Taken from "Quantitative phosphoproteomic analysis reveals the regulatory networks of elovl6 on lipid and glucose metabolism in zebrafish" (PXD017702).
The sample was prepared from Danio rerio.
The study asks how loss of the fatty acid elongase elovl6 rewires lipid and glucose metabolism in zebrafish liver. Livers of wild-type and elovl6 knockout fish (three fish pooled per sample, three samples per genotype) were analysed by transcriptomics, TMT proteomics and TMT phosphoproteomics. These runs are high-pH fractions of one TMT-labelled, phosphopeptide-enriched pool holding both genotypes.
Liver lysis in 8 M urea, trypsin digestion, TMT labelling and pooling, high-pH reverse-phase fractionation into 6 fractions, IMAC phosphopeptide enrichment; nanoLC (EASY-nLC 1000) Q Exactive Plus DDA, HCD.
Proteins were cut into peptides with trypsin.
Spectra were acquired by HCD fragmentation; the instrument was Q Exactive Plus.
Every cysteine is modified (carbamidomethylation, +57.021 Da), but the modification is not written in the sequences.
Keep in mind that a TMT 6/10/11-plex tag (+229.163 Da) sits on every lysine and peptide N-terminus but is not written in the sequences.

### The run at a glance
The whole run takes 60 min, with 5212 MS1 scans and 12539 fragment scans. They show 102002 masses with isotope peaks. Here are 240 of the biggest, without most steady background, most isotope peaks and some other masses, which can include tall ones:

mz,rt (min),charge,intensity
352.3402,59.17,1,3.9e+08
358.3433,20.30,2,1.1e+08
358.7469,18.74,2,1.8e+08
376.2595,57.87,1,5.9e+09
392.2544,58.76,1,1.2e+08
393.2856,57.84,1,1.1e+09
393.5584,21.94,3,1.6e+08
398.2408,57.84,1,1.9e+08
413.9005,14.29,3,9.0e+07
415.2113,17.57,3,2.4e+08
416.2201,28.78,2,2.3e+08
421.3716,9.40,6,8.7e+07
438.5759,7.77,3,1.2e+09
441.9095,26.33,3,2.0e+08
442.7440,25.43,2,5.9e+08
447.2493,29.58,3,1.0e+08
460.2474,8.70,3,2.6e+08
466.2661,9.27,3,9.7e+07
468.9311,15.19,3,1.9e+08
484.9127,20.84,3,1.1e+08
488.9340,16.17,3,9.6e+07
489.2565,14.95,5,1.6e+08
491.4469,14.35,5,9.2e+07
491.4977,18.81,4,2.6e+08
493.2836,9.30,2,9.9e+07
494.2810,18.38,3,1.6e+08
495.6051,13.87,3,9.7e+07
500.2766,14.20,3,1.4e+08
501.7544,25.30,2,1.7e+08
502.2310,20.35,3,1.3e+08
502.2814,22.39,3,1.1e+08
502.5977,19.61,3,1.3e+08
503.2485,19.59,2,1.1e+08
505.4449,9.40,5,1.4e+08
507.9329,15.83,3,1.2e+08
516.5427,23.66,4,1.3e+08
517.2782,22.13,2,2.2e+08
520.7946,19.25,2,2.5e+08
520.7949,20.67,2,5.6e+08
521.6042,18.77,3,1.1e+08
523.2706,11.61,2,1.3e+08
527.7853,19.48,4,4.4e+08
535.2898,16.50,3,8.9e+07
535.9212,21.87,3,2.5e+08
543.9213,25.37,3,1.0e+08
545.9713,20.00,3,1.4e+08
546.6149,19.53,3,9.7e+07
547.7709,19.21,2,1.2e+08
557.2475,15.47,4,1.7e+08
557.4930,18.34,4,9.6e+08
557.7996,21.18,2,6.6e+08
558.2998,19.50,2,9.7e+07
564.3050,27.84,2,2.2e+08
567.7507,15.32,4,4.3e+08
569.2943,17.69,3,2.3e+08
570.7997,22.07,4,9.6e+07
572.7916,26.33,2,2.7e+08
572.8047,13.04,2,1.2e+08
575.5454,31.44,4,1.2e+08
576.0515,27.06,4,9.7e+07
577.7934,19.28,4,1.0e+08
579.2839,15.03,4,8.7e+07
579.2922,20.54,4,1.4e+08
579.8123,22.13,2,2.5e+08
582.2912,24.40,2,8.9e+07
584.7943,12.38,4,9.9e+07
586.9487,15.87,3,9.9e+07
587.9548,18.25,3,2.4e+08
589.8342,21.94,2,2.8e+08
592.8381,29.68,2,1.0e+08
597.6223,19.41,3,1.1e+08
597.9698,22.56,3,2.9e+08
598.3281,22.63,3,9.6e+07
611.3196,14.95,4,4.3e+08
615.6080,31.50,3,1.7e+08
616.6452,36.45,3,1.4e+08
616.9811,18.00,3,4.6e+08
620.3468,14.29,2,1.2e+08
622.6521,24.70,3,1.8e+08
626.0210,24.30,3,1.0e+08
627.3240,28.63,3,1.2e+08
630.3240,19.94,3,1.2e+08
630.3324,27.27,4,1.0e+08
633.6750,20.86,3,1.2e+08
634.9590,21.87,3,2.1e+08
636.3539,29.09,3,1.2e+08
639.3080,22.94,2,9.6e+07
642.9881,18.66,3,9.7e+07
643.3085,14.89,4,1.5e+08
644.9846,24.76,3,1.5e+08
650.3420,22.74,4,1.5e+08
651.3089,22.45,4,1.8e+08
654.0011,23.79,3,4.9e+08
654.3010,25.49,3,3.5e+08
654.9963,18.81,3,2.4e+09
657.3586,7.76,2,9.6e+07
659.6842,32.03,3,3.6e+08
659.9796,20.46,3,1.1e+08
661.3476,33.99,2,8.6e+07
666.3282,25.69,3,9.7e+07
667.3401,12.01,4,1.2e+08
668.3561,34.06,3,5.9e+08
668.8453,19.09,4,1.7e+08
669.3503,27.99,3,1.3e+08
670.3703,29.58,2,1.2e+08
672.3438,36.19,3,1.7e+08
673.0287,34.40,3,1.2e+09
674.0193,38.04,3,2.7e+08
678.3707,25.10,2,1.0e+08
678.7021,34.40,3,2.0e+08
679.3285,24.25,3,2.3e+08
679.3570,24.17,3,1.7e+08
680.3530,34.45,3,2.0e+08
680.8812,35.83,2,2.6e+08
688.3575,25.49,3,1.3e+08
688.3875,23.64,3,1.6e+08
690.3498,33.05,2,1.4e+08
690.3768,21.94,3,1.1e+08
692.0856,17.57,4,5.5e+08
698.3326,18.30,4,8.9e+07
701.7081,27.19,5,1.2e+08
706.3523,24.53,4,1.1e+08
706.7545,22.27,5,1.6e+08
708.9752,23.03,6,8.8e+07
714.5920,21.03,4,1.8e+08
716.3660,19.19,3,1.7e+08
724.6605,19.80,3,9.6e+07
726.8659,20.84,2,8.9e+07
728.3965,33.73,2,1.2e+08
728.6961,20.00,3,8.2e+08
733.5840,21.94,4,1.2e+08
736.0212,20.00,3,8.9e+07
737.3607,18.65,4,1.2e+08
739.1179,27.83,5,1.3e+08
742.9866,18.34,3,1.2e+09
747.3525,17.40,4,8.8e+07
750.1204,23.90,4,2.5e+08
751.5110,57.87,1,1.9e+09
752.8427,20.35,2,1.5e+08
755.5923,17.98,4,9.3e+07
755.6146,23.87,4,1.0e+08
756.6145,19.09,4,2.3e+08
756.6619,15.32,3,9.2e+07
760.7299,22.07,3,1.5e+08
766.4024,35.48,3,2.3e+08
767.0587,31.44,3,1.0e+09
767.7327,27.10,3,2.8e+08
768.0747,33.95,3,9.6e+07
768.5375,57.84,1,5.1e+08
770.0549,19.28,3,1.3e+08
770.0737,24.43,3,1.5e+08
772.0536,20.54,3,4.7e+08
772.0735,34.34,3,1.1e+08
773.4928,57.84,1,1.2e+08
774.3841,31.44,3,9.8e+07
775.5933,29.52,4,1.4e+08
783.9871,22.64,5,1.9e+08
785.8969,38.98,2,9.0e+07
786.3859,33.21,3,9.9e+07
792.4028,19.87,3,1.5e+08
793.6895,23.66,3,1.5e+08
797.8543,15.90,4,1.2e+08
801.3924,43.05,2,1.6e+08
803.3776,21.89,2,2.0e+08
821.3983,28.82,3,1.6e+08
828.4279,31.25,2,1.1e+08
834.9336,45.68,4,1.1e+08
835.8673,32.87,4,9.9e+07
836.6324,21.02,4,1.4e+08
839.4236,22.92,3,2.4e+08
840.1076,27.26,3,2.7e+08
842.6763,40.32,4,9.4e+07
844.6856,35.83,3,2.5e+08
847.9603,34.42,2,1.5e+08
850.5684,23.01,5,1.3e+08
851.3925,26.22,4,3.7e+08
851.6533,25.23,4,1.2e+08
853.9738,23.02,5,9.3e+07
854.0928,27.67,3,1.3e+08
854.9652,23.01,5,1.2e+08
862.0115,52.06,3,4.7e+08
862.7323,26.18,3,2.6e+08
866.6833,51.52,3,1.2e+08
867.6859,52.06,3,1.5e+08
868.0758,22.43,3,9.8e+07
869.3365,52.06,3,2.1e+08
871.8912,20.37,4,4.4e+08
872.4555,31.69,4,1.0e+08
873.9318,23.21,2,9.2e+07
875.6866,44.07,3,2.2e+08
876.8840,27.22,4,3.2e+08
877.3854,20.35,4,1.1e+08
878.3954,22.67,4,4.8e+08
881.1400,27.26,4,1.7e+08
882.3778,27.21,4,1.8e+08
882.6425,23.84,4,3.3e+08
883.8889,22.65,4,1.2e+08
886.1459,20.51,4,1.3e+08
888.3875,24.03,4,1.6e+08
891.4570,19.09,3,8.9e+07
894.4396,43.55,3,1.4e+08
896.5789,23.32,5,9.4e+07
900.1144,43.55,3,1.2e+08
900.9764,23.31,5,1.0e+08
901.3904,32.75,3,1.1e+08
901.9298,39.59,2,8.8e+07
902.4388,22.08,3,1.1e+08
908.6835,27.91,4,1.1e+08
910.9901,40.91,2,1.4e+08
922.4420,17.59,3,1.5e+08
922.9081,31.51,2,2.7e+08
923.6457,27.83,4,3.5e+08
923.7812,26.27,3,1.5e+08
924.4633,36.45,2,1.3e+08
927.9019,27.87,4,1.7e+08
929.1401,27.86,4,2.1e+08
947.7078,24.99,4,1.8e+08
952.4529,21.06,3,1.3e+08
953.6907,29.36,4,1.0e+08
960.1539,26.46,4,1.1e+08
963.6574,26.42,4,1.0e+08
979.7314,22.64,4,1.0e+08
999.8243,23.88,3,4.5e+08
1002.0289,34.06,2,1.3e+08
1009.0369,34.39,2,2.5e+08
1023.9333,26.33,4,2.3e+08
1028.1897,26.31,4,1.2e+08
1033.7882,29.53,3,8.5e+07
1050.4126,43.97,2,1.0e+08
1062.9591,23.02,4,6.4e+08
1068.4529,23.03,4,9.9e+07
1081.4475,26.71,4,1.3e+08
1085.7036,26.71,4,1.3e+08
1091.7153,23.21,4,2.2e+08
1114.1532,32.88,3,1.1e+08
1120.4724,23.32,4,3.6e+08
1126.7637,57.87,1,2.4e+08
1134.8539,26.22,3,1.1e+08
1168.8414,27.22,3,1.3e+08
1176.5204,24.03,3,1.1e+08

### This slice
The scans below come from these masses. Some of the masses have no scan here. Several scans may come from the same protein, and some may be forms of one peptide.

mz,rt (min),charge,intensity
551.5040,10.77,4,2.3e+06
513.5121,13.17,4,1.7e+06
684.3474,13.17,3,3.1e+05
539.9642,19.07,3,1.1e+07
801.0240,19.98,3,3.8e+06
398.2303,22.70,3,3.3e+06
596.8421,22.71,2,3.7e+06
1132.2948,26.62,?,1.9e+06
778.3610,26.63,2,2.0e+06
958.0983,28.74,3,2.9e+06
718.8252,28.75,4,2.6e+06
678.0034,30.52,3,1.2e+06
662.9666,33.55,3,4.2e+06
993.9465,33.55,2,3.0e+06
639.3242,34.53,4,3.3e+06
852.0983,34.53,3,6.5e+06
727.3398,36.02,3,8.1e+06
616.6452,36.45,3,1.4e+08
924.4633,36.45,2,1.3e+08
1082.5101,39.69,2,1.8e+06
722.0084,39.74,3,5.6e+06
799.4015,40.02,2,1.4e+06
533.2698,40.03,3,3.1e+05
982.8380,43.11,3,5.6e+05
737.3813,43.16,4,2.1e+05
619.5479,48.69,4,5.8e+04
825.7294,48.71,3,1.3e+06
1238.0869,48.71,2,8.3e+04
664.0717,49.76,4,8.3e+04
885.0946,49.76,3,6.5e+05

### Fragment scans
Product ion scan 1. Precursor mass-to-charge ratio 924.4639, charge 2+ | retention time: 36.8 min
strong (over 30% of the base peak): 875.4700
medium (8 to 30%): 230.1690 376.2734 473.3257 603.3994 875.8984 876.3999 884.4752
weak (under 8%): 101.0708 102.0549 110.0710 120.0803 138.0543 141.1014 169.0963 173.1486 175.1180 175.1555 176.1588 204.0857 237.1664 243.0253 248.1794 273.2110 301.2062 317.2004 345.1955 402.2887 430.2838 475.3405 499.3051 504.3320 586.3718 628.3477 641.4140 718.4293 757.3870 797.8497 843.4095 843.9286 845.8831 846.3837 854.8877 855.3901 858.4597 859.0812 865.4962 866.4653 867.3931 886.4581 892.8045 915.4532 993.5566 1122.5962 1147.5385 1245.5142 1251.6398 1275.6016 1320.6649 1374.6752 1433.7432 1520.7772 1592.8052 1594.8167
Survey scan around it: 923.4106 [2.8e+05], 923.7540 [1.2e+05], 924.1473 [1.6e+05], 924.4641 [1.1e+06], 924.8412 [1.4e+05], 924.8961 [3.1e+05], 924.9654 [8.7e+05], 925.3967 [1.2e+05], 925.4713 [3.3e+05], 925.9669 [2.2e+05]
Possible identities:
* SLS[Phospho]EEQFDQVK (0.99)
Protein: Mitogen-activated protein kinase kinase kinase kinase (map4k2, Q1RLZ2)
Ions assigned: 101.0708: imm(Q), 102.0549: imm(E), 120.0803: imm(F), 230.1690: intact tag, 317.2004: b1, 376.2734: y1, 402.2887: a2, 430.2838: b2, 475.3405: y2, 499.3051: b3-H3PO4, 586.3718: y3-NH3, 603.3994: y3, 628.3477: b4-H3PO4, 718.4293: y4, 757.3870: b5-H3PO4, 865.4962: y5, 875.4700: precursor-H3PO4^2+, 915.4532: precursor-H2O^2+, 993.5566: y6, 1122.5962: y7, 1147.5385: b8-H3PO4, 1245.5142: b8, 1251.6398: y8, 1275.6016: b9-H3PO4, 1320.6649: y9-H3PO4, 1374.6752: b10-H3PO4, 1433.7432: y10-H3PO4

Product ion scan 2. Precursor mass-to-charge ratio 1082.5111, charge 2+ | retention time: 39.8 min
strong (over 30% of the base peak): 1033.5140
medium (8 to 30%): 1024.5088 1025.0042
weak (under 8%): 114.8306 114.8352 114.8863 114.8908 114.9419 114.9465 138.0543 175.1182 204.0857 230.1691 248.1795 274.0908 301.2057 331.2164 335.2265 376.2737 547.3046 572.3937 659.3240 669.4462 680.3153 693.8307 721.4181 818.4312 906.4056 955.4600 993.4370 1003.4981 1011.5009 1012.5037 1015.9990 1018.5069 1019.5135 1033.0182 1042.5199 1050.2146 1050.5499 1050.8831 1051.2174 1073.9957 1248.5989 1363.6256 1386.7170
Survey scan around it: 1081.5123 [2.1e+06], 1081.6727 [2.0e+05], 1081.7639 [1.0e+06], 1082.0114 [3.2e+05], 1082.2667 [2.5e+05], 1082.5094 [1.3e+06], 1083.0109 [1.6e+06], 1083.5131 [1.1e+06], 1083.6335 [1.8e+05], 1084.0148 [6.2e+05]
Possible identities:
* TFS[Phospho]RDAALSPEWSTMR (0.98)
Protein: Mitogen-activated protein kinase kinase kinase kinase (map4k2, Q1RLZ2)
Ions assigned: 175.1182: y1, 230.1691: intact tag, 331.2164: b1, 547.3046: b3-H3PO4, 680.3153: y5, 818.4312: b5-H3PO4, 906.4056: y7, 993.4370: y8, 1033.5140: precursor-H3PO4^2+, 1073.9957: precursor-NH3^2+, 1248.5989: y11, 1363.6256: y12, 1386.7170: b11-H3PO4

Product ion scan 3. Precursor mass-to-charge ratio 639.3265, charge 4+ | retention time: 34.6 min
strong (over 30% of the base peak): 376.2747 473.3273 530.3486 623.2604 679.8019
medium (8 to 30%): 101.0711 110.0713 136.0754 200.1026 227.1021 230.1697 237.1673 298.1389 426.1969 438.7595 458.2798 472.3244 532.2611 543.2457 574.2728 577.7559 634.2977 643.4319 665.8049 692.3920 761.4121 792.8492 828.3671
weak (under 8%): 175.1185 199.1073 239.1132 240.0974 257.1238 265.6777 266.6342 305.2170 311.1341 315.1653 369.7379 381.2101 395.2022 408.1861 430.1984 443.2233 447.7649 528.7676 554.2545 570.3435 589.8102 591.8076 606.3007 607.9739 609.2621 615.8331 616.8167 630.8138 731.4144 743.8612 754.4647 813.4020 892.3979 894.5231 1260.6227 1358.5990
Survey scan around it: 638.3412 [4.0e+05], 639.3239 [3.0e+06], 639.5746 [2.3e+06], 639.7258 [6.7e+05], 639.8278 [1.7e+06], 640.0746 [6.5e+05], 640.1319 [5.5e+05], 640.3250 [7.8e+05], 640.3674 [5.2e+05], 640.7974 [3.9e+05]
Possible identities:
* VEPHS[Phospho]PECIPEAQQLGPK (0.99)
Protein: NK-tumor recognition protein isoform X1 (nktr, A0ACD6B5K5)
Ions assigned: 101.0711: imm(Q), 110.0713: imm(H), 199.1073: EP-CO internal, 200.1026: AQ internal, 227.1021: EP internal, 230.1697: intact tag, 237.1673: y2^2+, 257.1238: QQ internal, 265.6777: y3^2+, 298.1389: PEA internal, 376.2747: y1, 381.2101: b5-H3PO4^2+, 426.1969: PEAQ internal, 430.1984: b5^2+, 458.2798: b2, 473.3273: y2, 530.3486: y3, 543.2457: b7^2+, 554.2545: PEAQQ internal, 574.2728: b8-H3PO4^2+, 623.2604: b8^2+, 630.8138: b9-H3PO4^2+, 643.4319: y4, 679.8019: b9^2+, 692.3920: b4, 743.8612: b11-H3PO4^2+, 754.4647: y5-NH3, 761.4121: b5-H3PO4, 792.8492: b11^2+, 828.3671: b12^2+, 892.3979: b13^2+, 1260.6227: b9-H3PO4, 1358.5990: b9

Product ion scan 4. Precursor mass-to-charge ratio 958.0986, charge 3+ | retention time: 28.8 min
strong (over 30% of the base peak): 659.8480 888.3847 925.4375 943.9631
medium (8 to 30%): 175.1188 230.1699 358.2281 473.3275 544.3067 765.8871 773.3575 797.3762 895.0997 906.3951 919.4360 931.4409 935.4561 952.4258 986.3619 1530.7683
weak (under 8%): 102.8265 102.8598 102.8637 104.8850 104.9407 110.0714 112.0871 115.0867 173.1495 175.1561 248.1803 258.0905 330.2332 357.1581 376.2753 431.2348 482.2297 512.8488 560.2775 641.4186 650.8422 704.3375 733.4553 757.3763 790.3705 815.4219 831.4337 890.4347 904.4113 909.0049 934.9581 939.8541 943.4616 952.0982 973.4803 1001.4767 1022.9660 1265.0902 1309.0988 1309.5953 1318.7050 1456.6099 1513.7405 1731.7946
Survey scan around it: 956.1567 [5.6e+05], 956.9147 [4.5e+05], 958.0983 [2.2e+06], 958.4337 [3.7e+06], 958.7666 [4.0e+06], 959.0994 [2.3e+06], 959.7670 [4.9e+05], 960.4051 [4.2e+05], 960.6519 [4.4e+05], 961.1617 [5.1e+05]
Possible identities:
* QWCS[Phospho]DPCVPDGKNTEEQQR (0.99)
Protein: Mitogen-activated protein kinase kinase kinase kinase (map4k2, Q1RLZ2)
Ions assigned: 112.0871: imm(R-NH3), 175.1188: y1, 230.1699: intact tag, 258.0905: PC internal, 330.2332: a1, 357.1581: PCV internal, 358.2281: b1, 431.2348: y3, 544.3067: b2, 560.2775: y4, 650.8422: y9-H2O^2+, 659.8480: y9^2+, 704.3375: b3, 757.3763: y11-NH3^2+, 765.8871: y11^2+, 773.3575: b4-H3PO4, 790.3705: y6, 815.4219: y12^2+, 888.3847: b5-H3PO4, 904.4113: y7, 925.4375: precursor-H3PO4^3+, 934.9581: y14-H2O^2+, 935.4561: y14-NH3^2+, 943.9631: y14^2+, 952.0982: precursor-H2O^3+, 952.4258: precursor-NH3^3+, 986.3619: b5, 1001.4767: y15^2+, 1456.6099: b10-H3PO4, 1513.7405: y11-NH3, 1530.7683: y11

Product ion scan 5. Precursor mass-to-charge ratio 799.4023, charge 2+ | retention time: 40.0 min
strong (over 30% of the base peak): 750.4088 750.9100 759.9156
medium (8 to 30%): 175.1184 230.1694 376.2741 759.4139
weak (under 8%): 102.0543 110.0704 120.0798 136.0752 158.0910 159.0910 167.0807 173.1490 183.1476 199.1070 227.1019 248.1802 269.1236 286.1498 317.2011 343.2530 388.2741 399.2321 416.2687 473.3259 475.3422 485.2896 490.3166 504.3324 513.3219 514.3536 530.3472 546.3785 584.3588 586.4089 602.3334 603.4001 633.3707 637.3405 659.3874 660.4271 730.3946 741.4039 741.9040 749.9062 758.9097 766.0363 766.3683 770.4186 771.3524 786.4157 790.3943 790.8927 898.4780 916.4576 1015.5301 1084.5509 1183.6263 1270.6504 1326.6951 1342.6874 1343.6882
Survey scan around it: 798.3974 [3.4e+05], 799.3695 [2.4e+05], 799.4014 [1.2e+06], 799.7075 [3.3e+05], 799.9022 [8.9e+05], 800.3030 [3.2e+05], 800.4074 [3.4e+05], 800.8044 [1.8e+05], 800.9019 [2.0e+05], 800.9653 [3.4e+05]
Possible identities:
* SVS[Phospho]VGEQWLQR (0.99)
Protein: Zinc finger protein 395b isoform X1 (znf395b, A0ACD6B6Q4)
Ions assigned: 102.0543: imm(E), 158.0910: y1-NH3, 159.0910: imm(W), 175.1184: y1, 230.1694: intact tag, 286.1498: y2-NH3, 317.2011: b1, 388.2741: a2, 399.2321: y3-NH3, 416.2687: b2, 485.2896: b3-H3PO4, 584.3588: b4-H3PO4, 602.3334: y4, 730.3946: y5, 750.4088: precursor-H3PO4^2+, 750.9100: precursor-H3PO4^2+ M+1, 770.4186: b6-H3PO4, 790.3943: precursor-H2O^2+, 790.8927: precursor-NH3^2+, 898.4780: b7-H3PO4, 916.4576: y7, 1015.5301: y8, 1084.5509: b8-H3PO4, 1183.6263: y10-H3PO4

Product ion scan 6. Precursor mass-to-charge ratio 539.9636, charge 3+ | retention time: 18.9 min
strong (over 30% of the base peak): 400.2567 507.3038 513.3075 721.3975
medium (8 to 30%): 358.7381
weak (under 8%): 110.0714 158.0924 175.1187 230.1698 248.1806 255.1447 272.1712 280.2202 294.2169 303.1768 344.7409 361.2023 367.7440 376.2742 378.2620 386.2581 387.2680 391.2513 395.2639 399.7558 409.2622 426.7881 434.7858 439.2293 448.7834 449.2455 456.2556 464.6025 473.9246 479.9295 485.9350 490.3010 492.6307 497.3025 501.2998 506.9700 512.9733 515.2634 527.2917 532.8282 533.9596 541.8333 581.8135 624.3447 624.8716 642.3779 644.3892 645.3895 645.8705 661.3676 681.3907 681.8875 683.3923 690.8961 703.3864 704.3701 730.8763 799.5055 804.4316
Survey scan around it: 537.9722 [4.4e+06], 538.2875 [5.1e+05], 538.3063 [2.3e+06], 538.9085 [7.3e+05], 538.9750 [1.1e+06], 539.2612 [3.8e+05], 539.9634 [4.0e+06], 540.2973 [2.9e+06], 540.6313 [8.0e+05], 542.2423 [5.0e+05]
Possible identities: no confident match

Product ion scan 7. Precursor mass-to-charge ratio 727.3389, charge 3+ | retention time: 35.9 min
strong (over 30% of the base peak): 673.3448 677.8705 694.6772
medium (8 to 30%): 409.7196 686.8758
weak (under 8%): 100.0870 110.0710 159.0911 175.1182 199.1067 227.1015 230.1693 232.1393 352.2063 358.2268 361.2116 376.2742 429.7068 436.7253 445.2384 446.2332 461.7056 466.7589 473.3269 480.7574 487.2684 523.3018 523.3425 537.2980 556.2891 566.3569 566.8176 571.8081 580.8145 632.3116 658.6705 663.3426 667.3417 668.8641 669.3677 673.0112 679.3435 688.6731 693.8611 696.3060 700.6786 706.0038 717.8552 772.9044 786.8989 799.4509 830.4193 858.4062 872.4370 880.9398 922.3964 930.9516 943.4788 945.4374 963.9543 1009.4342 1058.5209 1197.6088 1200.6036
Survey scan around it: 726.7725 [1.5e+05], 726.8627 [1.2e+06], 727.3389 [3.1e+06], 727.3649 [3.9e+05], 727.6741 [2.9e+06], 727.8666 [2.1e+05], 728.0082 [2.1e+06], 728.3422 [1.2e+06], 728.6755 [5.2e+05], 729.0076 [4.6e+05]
Possible identities:
* T[Phospho]FSRDAALSPEWSTM[Oxidation]R (0.50)
* TFS[Phospho]RDAALSPEWSTM[Oxidation]R (0.50)
Protein: Mitogen-activated protein kinase kinase kinase kinase (map4k2, Q1RLZ2)
Ions assigned (best match): 159.0911: imm(W), 175.1182: y1, 230.1693: intact tag, 352.2063: b4-H3PO4^2+, 409.7196: b5-H3PO4^2+, 429.7068: y7-CH4SO^2+, 445.2384: b6-H3PO4^2+, 446.2332: y4-CH4SO, 461.7056: y7^2+, 480.7574: b7-H3PO4^2+, 537.2980: b8-H3PO4^2+, 580.8145: b9-H3PO4^2+, 632.3116: y5-CH4SO, 693.8611: b11-H3PO4^2+, 694.6772: precursor-H3PO4^3+, 696.3060: y5, 706.0038: precursor-CH4SO^3+, 786.8989: b12-H3PO4^2+, 830.4193: b13-H3PO4^2+, 858.4062: y7-CH4SO, 880.9398: b14-H3PO4^2+, 922.3964: y7, 945.4374: y8-CH4SO, 1009.4342: y8, 1058.5209: y9-CH4SO

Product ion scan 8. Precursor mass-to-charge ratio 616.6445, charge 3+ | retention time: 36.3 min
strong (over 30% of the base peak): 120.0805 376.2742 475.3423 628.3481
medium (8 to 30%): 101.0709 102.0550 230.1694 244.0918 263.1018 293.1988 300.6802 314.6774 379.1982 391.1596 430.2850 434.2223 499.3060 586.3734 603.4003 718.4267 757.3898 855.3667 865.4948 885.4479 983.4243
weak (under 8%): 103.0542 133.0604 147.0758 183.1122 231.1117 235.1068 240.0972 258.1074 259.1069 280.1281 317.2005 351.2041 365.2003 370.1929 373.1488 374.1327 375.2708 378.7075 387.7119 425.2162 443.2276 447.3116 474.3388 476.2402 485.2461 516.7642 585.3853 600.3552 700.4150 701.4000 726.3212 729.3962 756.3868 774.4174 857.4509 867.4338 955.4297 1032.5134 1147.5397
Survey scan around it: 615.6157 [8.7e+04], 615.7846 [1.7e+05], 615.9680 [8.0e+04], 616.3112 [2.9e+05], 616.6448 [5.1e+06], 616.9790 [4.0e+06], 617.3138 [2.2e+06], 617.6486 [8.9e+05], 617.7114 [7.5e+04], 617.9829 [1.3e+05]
Same neutral mass as scan 1, at another charge and at about the same time. The peaks in common include scan 1's b1, b2, y1, y2, y3, y4 and y5.
Possible identities:
* SLS[Phospho]EEQFDQVK (0.99)
Protein: Mitogen-activated protein kinase kinase kinase kinase (map4k2, Q1RLZ2)
Ions assigned: 101.0709: imm(Q), 102.0550: imm(E), 120.0805: imm(F), 230.1694: intact tag, 235.1068: FD-CO internal, 240.0972: EQ-H2O internal, 244.0918: DQ internal, 258.1074: EQ internal, 263.1018: FD internal, 317.2005: b1, 351.2041: y4-NH3^2+, 376.2742: y1, 391.1596: QFD internal, 430.2850: b2, 475.3423: y2, 499.3060: b3-H3PO4, 586.3734: y3-NH3, 603.4003: y3, 628.3481: b4-H3PO4, 700.4150: y4-H2O, 701.4000: y4-NH3, 718.4267: y4, 726.3212: b4, 757.3898: b5-H3PO4, 855.3667: b5, 865.4948: y5, 885.4479: b6-H3PO4, 955.4297: a6, 983.4243: b6, 1032.5134: b7-H3PO4, 1147.5397: b8-H3PO4

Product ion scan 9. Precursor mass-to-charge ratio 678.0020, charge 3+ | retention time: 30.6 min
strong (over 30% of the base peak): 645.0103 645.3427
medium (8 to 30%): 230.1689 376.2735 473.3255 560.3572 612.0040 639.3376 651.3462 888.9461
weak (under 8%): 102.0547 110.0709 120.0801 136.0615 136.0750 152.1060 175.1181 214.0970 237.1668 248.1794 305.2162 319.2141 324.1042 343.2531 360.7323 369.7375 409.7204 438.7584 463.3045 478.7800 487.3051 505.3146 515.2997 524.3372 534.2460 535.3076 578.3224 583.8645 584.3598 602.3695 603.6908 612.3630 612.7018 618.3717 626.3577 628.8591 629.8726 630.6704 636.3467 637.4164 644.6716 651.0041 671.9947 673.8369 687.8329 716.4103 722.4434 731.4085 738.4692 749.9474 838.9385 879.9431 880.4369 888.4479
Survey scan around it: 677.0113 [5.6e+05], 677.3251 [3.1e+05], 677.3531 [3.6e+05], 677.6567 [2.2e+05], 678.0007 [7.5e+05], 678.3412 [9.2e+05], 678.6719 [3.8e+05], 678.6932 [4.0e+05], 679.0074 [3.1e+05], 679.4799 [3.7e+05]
Possible identities: no confident match

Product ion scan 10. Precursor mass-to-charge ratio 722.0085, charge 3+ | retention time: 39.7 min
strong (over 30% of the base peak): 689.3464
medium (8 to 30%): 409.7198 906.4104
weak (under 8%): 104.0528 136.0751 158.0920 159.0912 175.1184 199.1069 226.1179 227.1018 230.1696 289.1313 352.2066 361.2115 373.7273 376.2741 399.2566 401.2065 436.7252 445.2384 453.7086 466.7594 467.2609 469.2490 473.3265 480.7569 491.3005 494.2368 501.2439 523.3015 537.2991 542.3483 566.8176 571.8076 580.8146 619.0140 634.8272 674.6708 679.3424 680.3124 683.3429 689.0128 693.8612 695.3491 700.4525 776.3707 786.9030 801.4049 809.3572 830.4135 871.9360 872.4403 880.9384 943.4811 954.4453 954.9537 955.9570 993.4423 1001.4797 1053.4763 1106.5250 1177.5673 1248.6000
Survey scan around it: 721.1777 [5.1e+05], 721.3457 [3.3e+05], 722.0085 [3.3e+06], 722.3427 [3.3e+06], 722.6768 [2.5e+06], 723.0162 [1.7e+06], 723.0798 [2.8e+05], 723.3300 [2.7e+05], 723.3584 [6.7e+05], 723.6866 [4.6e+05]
The same neutral mass as scan 2, at another charge and at about the same time. A modification may sit on another residue here, which would move the fragments between the two sites. The peaks in common include that scan's y1, y5, y7, y8 and y11.
Possible identities:
* T[Phospho]FSRDAALSPEWSTMR (0.65)
* TFS[Phospho]RDAALSPEWSTMR (0.35)
Protein: Mitogen-activated protein kinase kinase kinase kinase (map4k2, Q1RLZ2)
Ions assigned (best match): 104.0528: imm(M), 158.0920: y1-NH3, 159.0912: imm(W), 175.1184: y1, 199.1069: PE-CO internal, 227.1018: PE internal, 230.1696: intact tag, 289.1313: y2-NH3, 352.2066: b4-H3PO4^2+, 409.7198: b5-H3PO4^2+, 445.2384: b6-H3PO4^2+, 453.7086: y7^2+, 480.7569: b7-H3PO4^2+, 494.2368: y4, 537.2991: b8-H3PO4^2+, 580.8146: b9-H3PO4^2+, 680.3124: y5, 689.3464: precursor-H3PO4^3+, 693.8612: b11-H3PO4^2+, 786.9030: b12-H3PO4^2+, 809.3572: y6, 830.4135: b13-H3PO4^2+, 880.9384: b14-H3PO4^2+, 906.4104: y7, 993.4423: y8, 1106.5250: y9, 1177.5673: y10, 1248.6000: y11

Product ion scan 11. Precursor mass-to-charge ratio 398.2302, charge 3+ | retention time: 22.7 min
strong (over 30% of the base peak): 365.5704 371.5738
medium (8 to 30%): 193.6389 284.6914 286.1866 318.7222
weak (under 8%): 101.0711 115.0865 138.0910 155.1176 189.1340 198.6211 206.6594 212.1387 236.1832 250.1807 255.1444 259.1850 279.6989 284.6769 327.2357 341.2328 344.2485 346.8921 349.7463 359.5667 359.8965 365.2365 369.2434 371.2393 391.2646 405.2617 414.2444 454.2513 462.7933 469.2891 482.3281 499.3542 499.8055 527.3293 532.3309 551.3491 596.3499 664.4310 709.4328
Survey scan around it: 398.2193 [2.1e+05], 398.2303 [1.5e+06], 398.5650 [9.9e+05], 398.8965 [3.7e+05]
Possible identities:
* RLS[Phospho]APALR (0.90)
Protein: Origin recognition complex subunit 2 (orc2, Q08BP8)
Ions assigned: 193.6389: b1^2+, 250.1807: b2^2+, 284.6914: b3-H3PO4^2+, 365.5704: precursor-H3PO4^3+, 482.3281: b2-NH3, 499.3542: b2, 527.3293: y5, 596.3499: y6-H3PO4, 709.4328: y7-H3PO4

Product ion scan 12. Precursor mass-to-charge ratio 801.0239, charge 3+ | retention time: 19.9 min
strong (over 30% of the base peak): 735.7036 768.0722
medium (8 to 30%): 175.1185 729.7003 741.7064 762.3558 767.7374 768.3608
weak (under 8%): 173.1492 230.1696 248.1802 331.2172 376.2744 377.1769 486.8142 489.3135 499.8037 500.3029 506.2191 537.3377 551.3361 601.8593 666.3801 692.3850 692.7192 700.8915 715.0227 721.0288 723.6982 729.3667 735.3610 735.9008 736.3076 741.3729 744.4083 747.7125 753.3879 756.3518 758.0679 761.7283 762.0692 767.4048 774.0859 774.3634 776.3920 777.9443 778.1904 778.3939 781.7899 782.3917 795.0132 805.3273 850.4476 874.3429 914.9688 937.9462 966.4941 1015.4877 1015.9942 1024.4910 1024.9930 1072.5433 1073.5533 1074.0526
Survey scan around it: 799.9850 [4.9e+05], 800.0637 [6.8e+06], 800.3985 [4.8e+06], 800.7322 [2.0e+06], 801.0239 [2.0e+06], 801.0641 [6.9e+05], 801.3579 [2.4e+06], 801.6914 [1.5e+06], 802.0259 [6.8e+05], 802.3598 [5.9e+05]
Possible identities:
* TANVKETES[Phospho]S[Phospho]TEESDR (0.90)
* TANVKETES[Phospho]ST[Phospho]EESDR (0.10)
Protein: Survival motor neuron protein 1 (smn1, Q9W6S8)
Ions assigned (best match): 175.1185: y1, 230.1696: intact tag, 331.2172: b1, 377.1769: y3, 486.8142: b5^2+, 506.2191: y4, 551.3361: b6^2+, 601.8593: b7^2+, 666.3801: b8^2+, 700.8915: b9-H3PO4^2+, 736.3076: y6, 741.3729: b9-NH3^2+, 768.3608: precursor-H3PO4^3+, 795.0132: precursor-H2O^3+, 805.3273: y7-H3PO4

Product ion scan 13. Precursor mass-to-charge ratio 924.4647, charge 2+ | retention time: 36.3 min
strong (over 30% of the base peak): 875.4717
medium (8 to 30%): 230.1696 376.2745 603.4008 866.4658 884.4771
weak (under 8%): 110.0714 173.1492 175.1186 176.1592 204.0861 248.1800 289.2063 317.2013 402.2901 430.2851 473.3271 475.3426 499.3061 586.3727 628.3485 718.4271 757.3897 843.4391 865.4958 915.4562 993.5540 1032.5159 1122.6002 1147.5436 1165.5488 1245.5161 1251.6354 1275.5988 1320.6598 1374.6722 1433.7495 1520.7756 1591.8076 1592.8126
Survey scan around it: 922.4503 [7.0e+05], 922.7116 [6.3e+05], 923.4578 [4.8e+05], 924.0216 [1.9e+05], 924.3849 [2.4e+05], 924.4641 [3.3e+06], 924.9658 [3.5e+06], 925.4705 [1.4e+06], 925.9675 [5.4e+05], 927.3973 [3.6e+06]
The same precursor as scan 1. The peaks in common include that scan's y1, y2, y3, y4, y5, y6, y7 and y8.
Possible identities:
* SLS[Phospho]EEQFDQVK (0.99)
Protein: Mitogen-activated protein kinase kinase kinase kinase (map4k2, Q1RLZ2)
Ions assigned: 230.1696: intact tag, 289.2063: a1, 317.2013: b1, 376.2745: y1, 402.2901: a2, 430.2851: b2, 475.3426: y2, 499.3061: b3-H3PO4, 586.3727: y3-NH3, 603.4008: y3, 628.3485: b4-H3PO4, 718.4271: y4, 757.3897: b5-H3PO4, 865.4958: y5, 875.4717: precursor-H3PO4^2+, 915.4562: precursor-H2O^2+, 993.5540: y6, 1032.5159: b7-H3PO4, 1122.6002: y7, 1147.5436: b8-H3PO4, 1245.5161: b8, 1251.6354: y8, 1275.5988: b9-H3PO4, 1320.6598: y9-H3PO4, 1374.6722: b10-H3PO4, 1433.7495: y10-H3PO4

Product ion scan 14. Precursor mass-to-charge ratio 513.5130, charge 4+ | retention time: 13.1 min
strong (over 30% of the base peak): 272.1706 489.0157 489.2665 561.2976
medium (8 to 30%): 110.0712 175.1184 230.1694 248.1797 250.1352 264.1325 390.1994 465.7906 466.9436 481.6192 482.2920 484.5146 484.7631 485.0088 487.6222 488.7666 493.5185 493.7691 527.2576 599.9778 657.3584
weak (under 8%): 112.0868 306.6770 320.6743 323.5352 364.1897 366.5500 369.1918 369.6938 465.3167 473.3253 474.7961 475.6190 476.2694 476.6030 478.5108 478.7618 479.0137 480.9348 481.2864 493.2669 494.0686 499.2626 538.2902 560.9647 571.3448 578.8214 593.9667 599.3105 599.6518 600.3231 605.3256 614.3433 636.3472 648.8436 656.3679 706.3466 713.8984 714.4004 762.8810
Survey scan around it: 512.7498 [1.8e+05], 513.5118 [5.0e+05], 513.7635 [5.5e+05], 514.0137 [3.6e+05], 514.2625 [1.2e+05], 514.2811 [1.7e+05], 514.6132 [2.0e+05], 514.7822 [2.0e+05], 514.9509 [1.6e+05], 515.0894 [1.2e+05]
Possible identities:
* CHLSEENKRS[Phospho]PR (0.98)
Protein: ATP-dependent helicase ATRX (atrxl, A0AB13AAV3)
Ions assigned: 110.0712: imm(H), 112.0868: imm(R-NH3), 175.1184: y1, 230.1694: intact tag, 264.1325: b2^2+, 272.1706: y2, 320.6743: b3^2+, 364.1897: b4^2+, 390.1994: b1, 489.0157: precursor-H3PO4^4+, 489.2665: precursor-H3PO4^4+ M+1, 499.2626: a2, 527.2576: b2, 538.2902: b9^3+, 657.3584: y9-H3PO4^2+, 706.3466: y9^2+, 713.8984: y10-H3PO4^2+, 714.4004: y10-H3PO4^2+ M+1, 762.8810: y10^2+

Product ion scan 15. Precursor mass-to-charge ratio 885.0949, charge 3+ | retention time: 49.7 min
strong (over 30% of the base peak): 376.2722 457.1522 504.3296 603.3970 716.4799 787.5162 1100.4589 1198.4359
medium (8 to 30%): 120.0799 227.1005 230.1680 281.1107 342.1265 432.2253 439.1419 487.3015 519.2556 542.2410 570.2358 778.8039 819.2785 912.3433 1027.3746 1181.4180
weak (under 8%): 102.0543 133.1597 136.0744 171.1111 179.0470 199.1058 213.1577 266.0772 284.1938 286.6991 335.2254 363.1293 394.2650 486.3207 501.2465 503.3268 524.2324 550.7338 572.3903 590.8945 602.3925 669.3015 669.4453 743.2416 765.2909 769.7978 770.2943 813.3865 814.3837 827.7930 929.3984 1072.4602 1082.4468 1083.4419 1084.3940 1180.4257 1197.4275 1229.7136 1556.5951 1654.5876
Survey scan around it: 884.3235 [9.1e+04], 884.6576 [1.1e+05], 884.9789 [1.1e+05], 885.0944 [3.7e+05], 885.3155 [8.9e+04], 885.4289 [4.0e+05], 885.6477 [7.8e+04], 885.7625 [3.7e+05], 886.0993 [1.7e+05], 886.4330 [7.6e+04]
Possible identities:
* SDSPS[Phospho]EDGNPEDDIVALVQK (0.85)
* SDS[Phospho]PSEDGNPEDDIVALVQK (0.15)
Protein: RAD50-interacting protein 1 (rint1, Q05AM7)
Ions assigned (best match): 102.0543: imm(E), 171.1111: VA internal, 199.1058: PE-CO internal, 213.1577: IV internal, 227.1005: PE internal, 230.1680: intact tag, 284.1938: IVA internal, 342.1265: PED internal, 376.2722: y1, 394.2650: y5^2+, 432.2253: b2, 457.1522: PEDD internal, 486.3207: y2-H2O, 487.3015: y2-NH3, 501.2465: b3-H2O, 504.3296: y2, 519.2556: b3, 570.2358: PEDDI internal, 603.3970: y3, 669.3015: PEDDIV internal, 716.4799: y4, 765.2909: b5-H2O, 787.5162: y5, 912.3433: b6, 929.3984: b7-H3PO4, 1027.3746: b7, 1084.3940: b8, 1100.4589: b9-H3PO4, 1180.4257: b9-H2O, 1181.4180: b9-NH3, 1198.4359: b9, 1229.7136: y9, 1556.5951: b13-H3PO4, 1654.5876: b13

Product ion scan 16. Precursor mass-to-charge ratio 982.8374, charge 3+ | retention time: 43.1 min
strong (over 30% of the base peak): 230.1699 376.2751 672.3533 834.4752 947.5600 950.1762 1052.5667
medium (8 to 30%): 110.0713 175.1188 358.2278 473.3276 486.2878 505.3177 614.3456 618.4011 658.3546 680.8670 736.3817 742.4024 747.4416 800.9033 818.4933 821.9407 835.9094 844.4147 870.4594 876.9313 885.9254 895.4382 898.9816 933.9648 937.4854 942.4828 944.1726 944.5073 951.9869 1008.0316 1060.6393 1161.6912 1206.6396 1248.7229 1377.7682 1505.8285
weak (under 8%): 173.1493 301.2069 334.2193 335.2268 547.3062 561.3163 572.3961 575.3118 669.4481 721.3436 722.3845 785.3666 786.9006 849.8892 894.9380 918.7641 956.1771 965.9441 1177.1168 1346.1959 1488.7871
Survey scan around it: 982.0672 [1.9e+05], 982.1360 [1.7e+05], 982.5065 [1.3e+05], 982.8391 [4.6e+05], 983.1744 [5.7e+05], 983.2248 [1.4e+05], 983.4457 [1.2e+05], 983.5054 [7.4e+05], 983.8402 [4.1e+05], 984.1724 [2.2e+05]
Possible identities:
* QQQQQLS[Phospho]PGHQESTIISELEK (0.99)
Protein: Cytoplasmic polyadenylation element-binding protein 4b (cpeb4b, A0A0G2KYC0)
Ions assigned: 110.0713: imm(H), 230.1699: intact tag, 358.2278: b1, 376.2751: y1, 486.2878: b2, 505.3177: y2, 614.3456: b3, 618.4011: y3, 672.3533: b10-H3PO4^2+, 680.8670: y10-NH3^2+, 721.3436: b10^2+, 736.3817: b11-H3PO4^2+, 742.4024: b4, 747.4416: y4, 785.3666: b11^2+, 800.9033: b12-H3PO4^2+, 821.9407: y12^2+, 834.4752: y5, 844.4147: b13-H3PO4^2+, 849.8892: b12^2+, 870.4594: b5, 894.9380: b14-H3PO4^2+, 895.4382: b14-H3PO4^2+ M+1, 898.9816: y14^2+, 947.5600: y6, 950.1762: precursor-H3PO4^3+, 1008.0316: b16-H3PO4^2+, 1052.5667: b7-H3PO4, 1060.6393: y7, 1161.6912: y8, 1206.6396: b9-H3PO4, 1248.7229: y9, 1377.7682: y10, 1488.7871: y11-NH3, 1505.8285: y11

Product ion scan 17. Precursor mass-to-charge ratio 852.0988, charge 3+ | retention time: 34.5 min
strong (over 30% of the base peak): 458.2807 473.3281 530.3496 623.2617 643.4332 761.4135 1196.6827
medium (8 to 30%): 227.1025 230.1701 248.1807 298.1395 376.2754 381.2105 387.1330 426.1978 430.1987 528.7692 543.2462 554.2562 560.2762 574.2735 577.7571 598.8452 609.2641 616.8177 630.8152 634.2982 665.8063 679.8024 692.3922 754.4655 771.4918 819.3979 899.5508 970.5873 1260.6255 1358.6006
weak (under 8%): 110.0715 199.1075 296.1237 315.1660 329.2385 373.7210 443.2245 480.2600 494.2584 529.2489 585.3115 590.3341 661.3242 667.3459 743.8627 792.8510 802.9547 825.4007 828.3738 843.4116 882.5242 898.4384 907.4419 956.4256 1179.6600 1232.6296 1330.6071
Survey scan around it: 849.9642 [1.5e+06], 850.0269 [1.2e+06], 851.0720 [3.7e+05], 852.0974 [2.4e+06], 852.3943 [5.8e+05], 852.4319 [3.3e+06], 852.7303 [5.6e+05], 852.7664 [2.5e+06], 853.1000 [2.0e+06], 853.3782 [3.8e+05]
The same neutral mass as scan 3, in a different charge state and at about the same time. Shared peaks include that scan's b9, b9^2+, b11^2+, b12^2+, y1, y2, y3 and y4.
Possible identities:
* VEPHS[Phospho]PECIPEAQQLGPK (0.99)
Protein: NK-tumor recognition protein isoform X1 (nktr, A0ACD6B5K5)
Ions assigned: 110.0715: imm(H), 199.1075: EP-CO internal, 227.1025: EP internal, 230.1701: intact tag, 298.1395: PEA internal, 329.2385: b1, 376.2754: y1, 381.2105: b5-H3PO4^2+, 387.1330: PEC internal, 426.1978: PEAQ internal, 430.1987: b5^2+, 458.2807: b2, 473.3281: y2, 494.2584: b7-H3PO4^2+, 530.3496: y3, 543.2462: b7^2+, 554.2562: PEAQQ internal, 574.2735: b8-H3PO4^2+, 590.3341: y9-NH3^2+, 598.8452: y9^2+, 623.2617: b8^2+, 630.8152: b9-H3PO4^2+, 643.4332: y4, 679.8024: b9^2+, 692.3922: b4, 743.8627: b11-H3PO4^2+, 754.4655: y5-NH3, 761.4135: b5-H3PO4, 771.4918: y5, 792.8510: b11^2+, 828.3738: b12^2+, 843.4116: b13-H3PO4^2+, 882.5242: y6-NH3, 899.5508: y6, 907.4419: b14-H3PO4^2+, 970.5873: y7, 1179.6600: y9-NH3, 1196.6827: y9, 1260.6255: b9-H3PO4, 1330.6071: a9, 1358.6006: b9

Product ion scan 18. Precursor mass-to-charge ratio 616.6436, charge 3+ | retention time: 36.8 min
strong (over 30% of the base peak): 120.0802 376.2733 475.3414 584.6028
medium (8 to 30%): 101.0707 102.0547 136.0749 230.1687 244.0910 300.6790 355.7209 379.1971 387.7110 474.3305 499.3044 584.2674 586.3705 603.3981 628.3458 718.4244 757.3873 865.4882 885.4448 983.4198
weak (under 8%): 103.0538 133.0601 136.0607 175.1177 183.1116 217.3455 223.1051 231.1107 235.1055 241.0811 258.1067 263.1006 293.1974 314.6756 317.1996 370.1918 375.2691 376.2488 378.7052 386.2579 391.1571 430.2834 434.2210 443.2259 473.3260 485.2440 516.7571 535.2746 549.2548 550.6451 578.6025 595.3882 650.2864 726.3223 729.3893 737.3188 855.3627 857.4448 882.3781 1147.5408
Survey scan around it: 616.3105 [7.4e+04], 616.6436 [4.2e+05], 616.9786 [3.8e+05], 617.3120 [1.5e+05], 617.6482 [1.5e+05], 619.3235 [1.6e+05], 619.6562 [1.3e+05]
The same precursor as scan 8. The peaks in common include that scan's b4, b5, b6, y1, y2, y3, y4 and y5.
Possible identities:
* SLS[Phospho]EEQFDQVK (0.99)
Protein: Mitogen-activated protein kinase kinase kinase kinase (map4k2, Q1RLZ2)
Ions assigned: 101.0707: imm(Q), 102.0547: imm(E), 120.0802: imm(F), 230.1687: intact tag, 235.1055: FD-CO internal, 244.0910: DQ internal, 258.1067: EQ internal, 263.1006: FD internal, 317.1996: b1, 376.2733: y1, 391.1571: QFD internal, 430.2834: b2, 475.3414: y2, 499.3044: b3-H3PO4, 586.3705: y3-NH3, 603.3981: y3, 628.3458: b4-H3PO4, 718.4244: y4, 726.3223: b4, 757.3873: b5-H3PO4, 855.3627: b5, 865.4882: y5, 885.4448: b6-H3PO4, 983.4198: b6, 1147.5408: b8-H3PO4

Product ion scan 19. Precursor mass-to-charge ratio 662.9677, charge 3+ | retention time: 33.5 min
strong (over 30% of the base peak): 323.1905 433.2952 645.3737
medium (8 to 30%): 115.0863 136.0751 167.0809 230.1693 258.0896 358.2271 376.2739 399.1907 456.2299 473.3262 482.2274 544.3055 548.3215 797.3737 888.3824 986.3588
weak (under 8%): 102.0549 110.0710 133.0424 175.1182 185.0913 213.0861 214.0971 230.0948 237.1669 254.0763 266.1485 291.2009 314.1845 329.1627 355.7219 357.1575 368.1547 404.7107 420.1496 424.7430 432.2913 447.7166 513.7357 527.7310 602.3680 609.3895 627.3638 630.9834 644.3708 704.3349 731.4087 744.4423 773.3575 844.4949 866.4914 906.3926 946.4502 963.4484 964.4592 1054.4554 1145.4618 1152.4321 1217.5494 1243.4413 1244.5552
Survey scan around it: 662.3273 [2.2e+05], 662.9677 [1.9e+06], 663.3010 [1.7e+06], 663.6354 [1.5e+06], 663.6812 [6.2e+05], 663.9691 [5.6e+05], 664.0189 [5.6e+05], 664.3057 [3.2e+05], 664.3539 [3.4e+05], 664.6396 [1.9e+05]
Relative to scan 4, this peptide measures about 885.39 Da lighter. Shared peaks include scan 4's b1, b2, b3 and b5. Moved by the same mass, divided by the ion's charge: that scan's y11 to 645.3737 (y4 here), y11^2+ to 323.1905 (y4^2+ here).
Possible identities:
* QWCS[Phospho]DPCVPDGK (0.99)
Protein: Mitogen-activated protein kinase kinase kinase kinase (map4k2, Q1RLZ2)
Ions assigned: 133.0424: imm(C(cam)), 185.0913: DP-CO internal, 213.0861: DP internal, 230.0948: PC-CO internal, 230.1693: intact tag, 258.0896: PC internal, 266.1485: y3-NH3^2+, 314.1845: y4-H2O^2+, 323.1905: y4^2+, 357.1575: PCV internal, 358.2271: b1, 376.2739: y1, 433.2952: y2, 544.3055: b2, 548.3215: y3, 627.3638: y4-H2O, 645.3737: y4, 704.3349: b3, 744.4423: y5, 773.3575: b4-H3PO4, 888.3824: b5-H3PO4, 986.3588: b5, 1145.4618: b7-H3PO4, 1243.4413: b7

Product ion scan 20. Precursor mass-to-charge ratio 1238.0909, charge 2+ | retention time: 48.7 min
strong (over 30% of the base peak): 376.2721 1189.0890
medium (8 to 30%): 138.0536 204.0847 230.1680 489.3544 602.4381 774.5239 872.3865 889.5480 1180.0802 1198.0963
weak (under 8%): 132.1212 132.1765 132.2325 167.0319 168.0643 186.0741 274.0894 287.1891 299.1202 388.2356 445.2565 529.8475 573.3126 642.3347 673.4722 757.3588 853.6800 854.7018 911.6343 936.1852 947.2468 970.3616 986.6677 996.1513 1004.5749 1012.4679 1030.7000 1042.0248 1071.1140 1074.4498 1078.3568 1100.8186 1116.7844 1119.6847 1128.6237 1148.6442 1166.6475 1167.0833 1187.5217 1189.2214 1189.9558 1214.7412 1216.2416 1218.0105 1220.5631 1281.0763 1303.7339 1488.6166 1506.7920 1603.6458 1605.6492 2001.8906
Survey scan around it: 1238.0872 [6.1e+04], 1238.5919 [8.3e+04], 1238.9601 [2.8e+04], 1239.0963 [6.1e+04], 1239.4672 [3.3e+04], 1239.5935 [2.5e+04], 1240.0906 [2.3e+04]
Possible identities:
* GTGQS[Phospho]DDSDIWDDTALIK (0.99)
Protein: Survival motor neuron protein 1 (smn1, Q9W6S8)
Ions assigned: 230.1680: intact tag, 287.1891: b1, 376.2721: y1, 388.2356: b2, 445.2565: b3, 489.3544: y2, 573.3126: b4, 602.4381: y3, 642.3347: b5-H3PO4, 673.4722: y4, 757.3588: b6-H3PO4, 774.5239: y5, 872.3865: b7-H3PO4, 889.5480: y6, 970.3616: b7, 1004.5749: y7, 1074.4498: b9-H3PO4, 1187.5217: b10-H3PO4, 1189.0890: precursor-H3PO4^2+, 1303.7339: y9, 1488.6166: b12-H3PO4, 1603.6458: b13-H3PO4, 2001.8906: b17-H3PO4

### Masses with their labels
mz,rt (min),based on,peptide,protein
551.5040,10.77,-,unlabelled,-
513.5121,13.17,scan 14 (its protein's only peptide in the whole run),CHLSEENKRS[Phospho]PR,atrxl (rests on one peptide)
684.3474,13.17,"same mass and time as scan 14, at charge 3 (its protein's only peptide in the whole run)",CHLSEENKRS[Phospho]PR,atrxl (rests on one peptide)
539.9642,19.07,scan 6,unlabelled,-
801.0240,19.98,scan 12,TANVKETES[Phospho]S[Phospho]TEESDR (site uncertain),smn1
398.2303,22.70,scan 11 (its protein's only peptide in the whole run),RLS[Phospho]APALR,orc2 (rests on one peptide)
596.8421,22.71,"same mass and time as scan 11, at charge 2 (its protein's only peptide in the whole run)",RLS[Phospho]APALR,orc2 (rests on one peptide)
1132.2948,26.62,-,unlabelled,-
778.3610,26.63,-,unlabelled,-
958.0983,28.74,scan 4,QWCS[Phospho]DPCVPDGKNTEEQQR,map4k2
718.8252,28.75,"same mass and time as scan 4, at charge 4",QWCS[Phospho]DPCVPDGKNTEEQQR,map4k2
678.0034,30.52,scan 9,unlabelled,-
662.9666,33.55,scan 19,QWCS[Phospho]DPCVPDGK,map4k2
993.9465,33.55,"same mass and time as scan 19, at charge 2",QWCS[Phospho]DPCVPDGK,map4k2
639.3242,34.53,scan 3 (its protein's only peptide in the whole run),VEPHS[Phospho]PECIPEAQQLGPK,nktr (rests on one peptide)
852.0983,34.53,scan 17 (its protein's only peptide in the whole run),VEPHS[Phospho]PECIPEAQQLGPK,nktr (rests on one peptide)
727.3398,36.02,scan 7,T[Phospho]FSRDAALSPEWSTM[Oxidation]R (site uncertain),map4k2
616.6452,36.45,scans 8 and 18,SLS[Phospho]EEQFDQVK,map4k2
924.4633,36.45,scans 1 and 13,SLS[Phospho]EEQFDQVK,map4k2
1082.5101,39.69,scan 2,TFS[Phospho]RDAALSPEWSTMR,map4k2
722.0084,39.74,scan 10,T[Phospho]FSRDAALSPEWSTMR (site uncertain),map4k2
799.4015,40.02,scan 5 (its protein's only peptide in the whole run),SVS[Phospho]VGEQWLQR,znf395b (rests on one peptide)
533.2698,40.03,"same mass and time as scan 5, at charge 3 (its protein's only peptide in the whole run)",SVS[Phospho]VGEQWLQR,znf395b (rests on one peptide)
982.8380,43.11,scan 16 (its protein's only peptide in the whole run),QQQQQLS[Phospho]PGHQESTIISELEK,cpeb4b (rests on one peptide)
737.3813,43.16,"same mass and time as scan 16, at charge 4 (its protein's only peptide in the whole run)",QQQQQLS[Phospho]PGHQESTIISELEK,cpeb4b (rests on one peptide)
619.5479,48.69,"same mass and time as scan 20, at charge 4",GTGQS[Phospho]DDSDIWDDTALIK,smn1
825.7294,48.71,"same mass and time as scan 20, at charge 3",GTGQS[Phospho]DDSDIWDDTALIK,smn1
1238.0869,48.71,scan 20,GTGQS[Phospho]DDSDIWDDTALIK,smn1
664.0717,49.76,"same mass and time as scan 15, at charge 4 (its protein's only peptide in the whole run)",SDSPS[Phospho]EDGNPEDDIVALVQK (site uncertain),rint1 (rests on one peptide)
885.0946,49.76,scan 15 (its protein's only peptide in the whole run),SDSPS[Phospho]EDGNPEDDIVALVQK (site uncertain),rint1 (rests on one peptide)

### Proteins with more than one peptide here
- Scans 1, 2, 4, 7, 8, 10, 13, 18 and 19: 4 peptides of Mitogen-activated protein kinase kinase kinase kinase (map4k2, Q1RLZ2). These scans cover residues 325-335, 456-474 and 479-494 of its 865 residues.
- Scans 12 and 20: 2 peptides of Survival motor neuron protein 1 (smn1, Q9W6S8). These scans cover residues 13-30 and 144-159 of its 281 residues.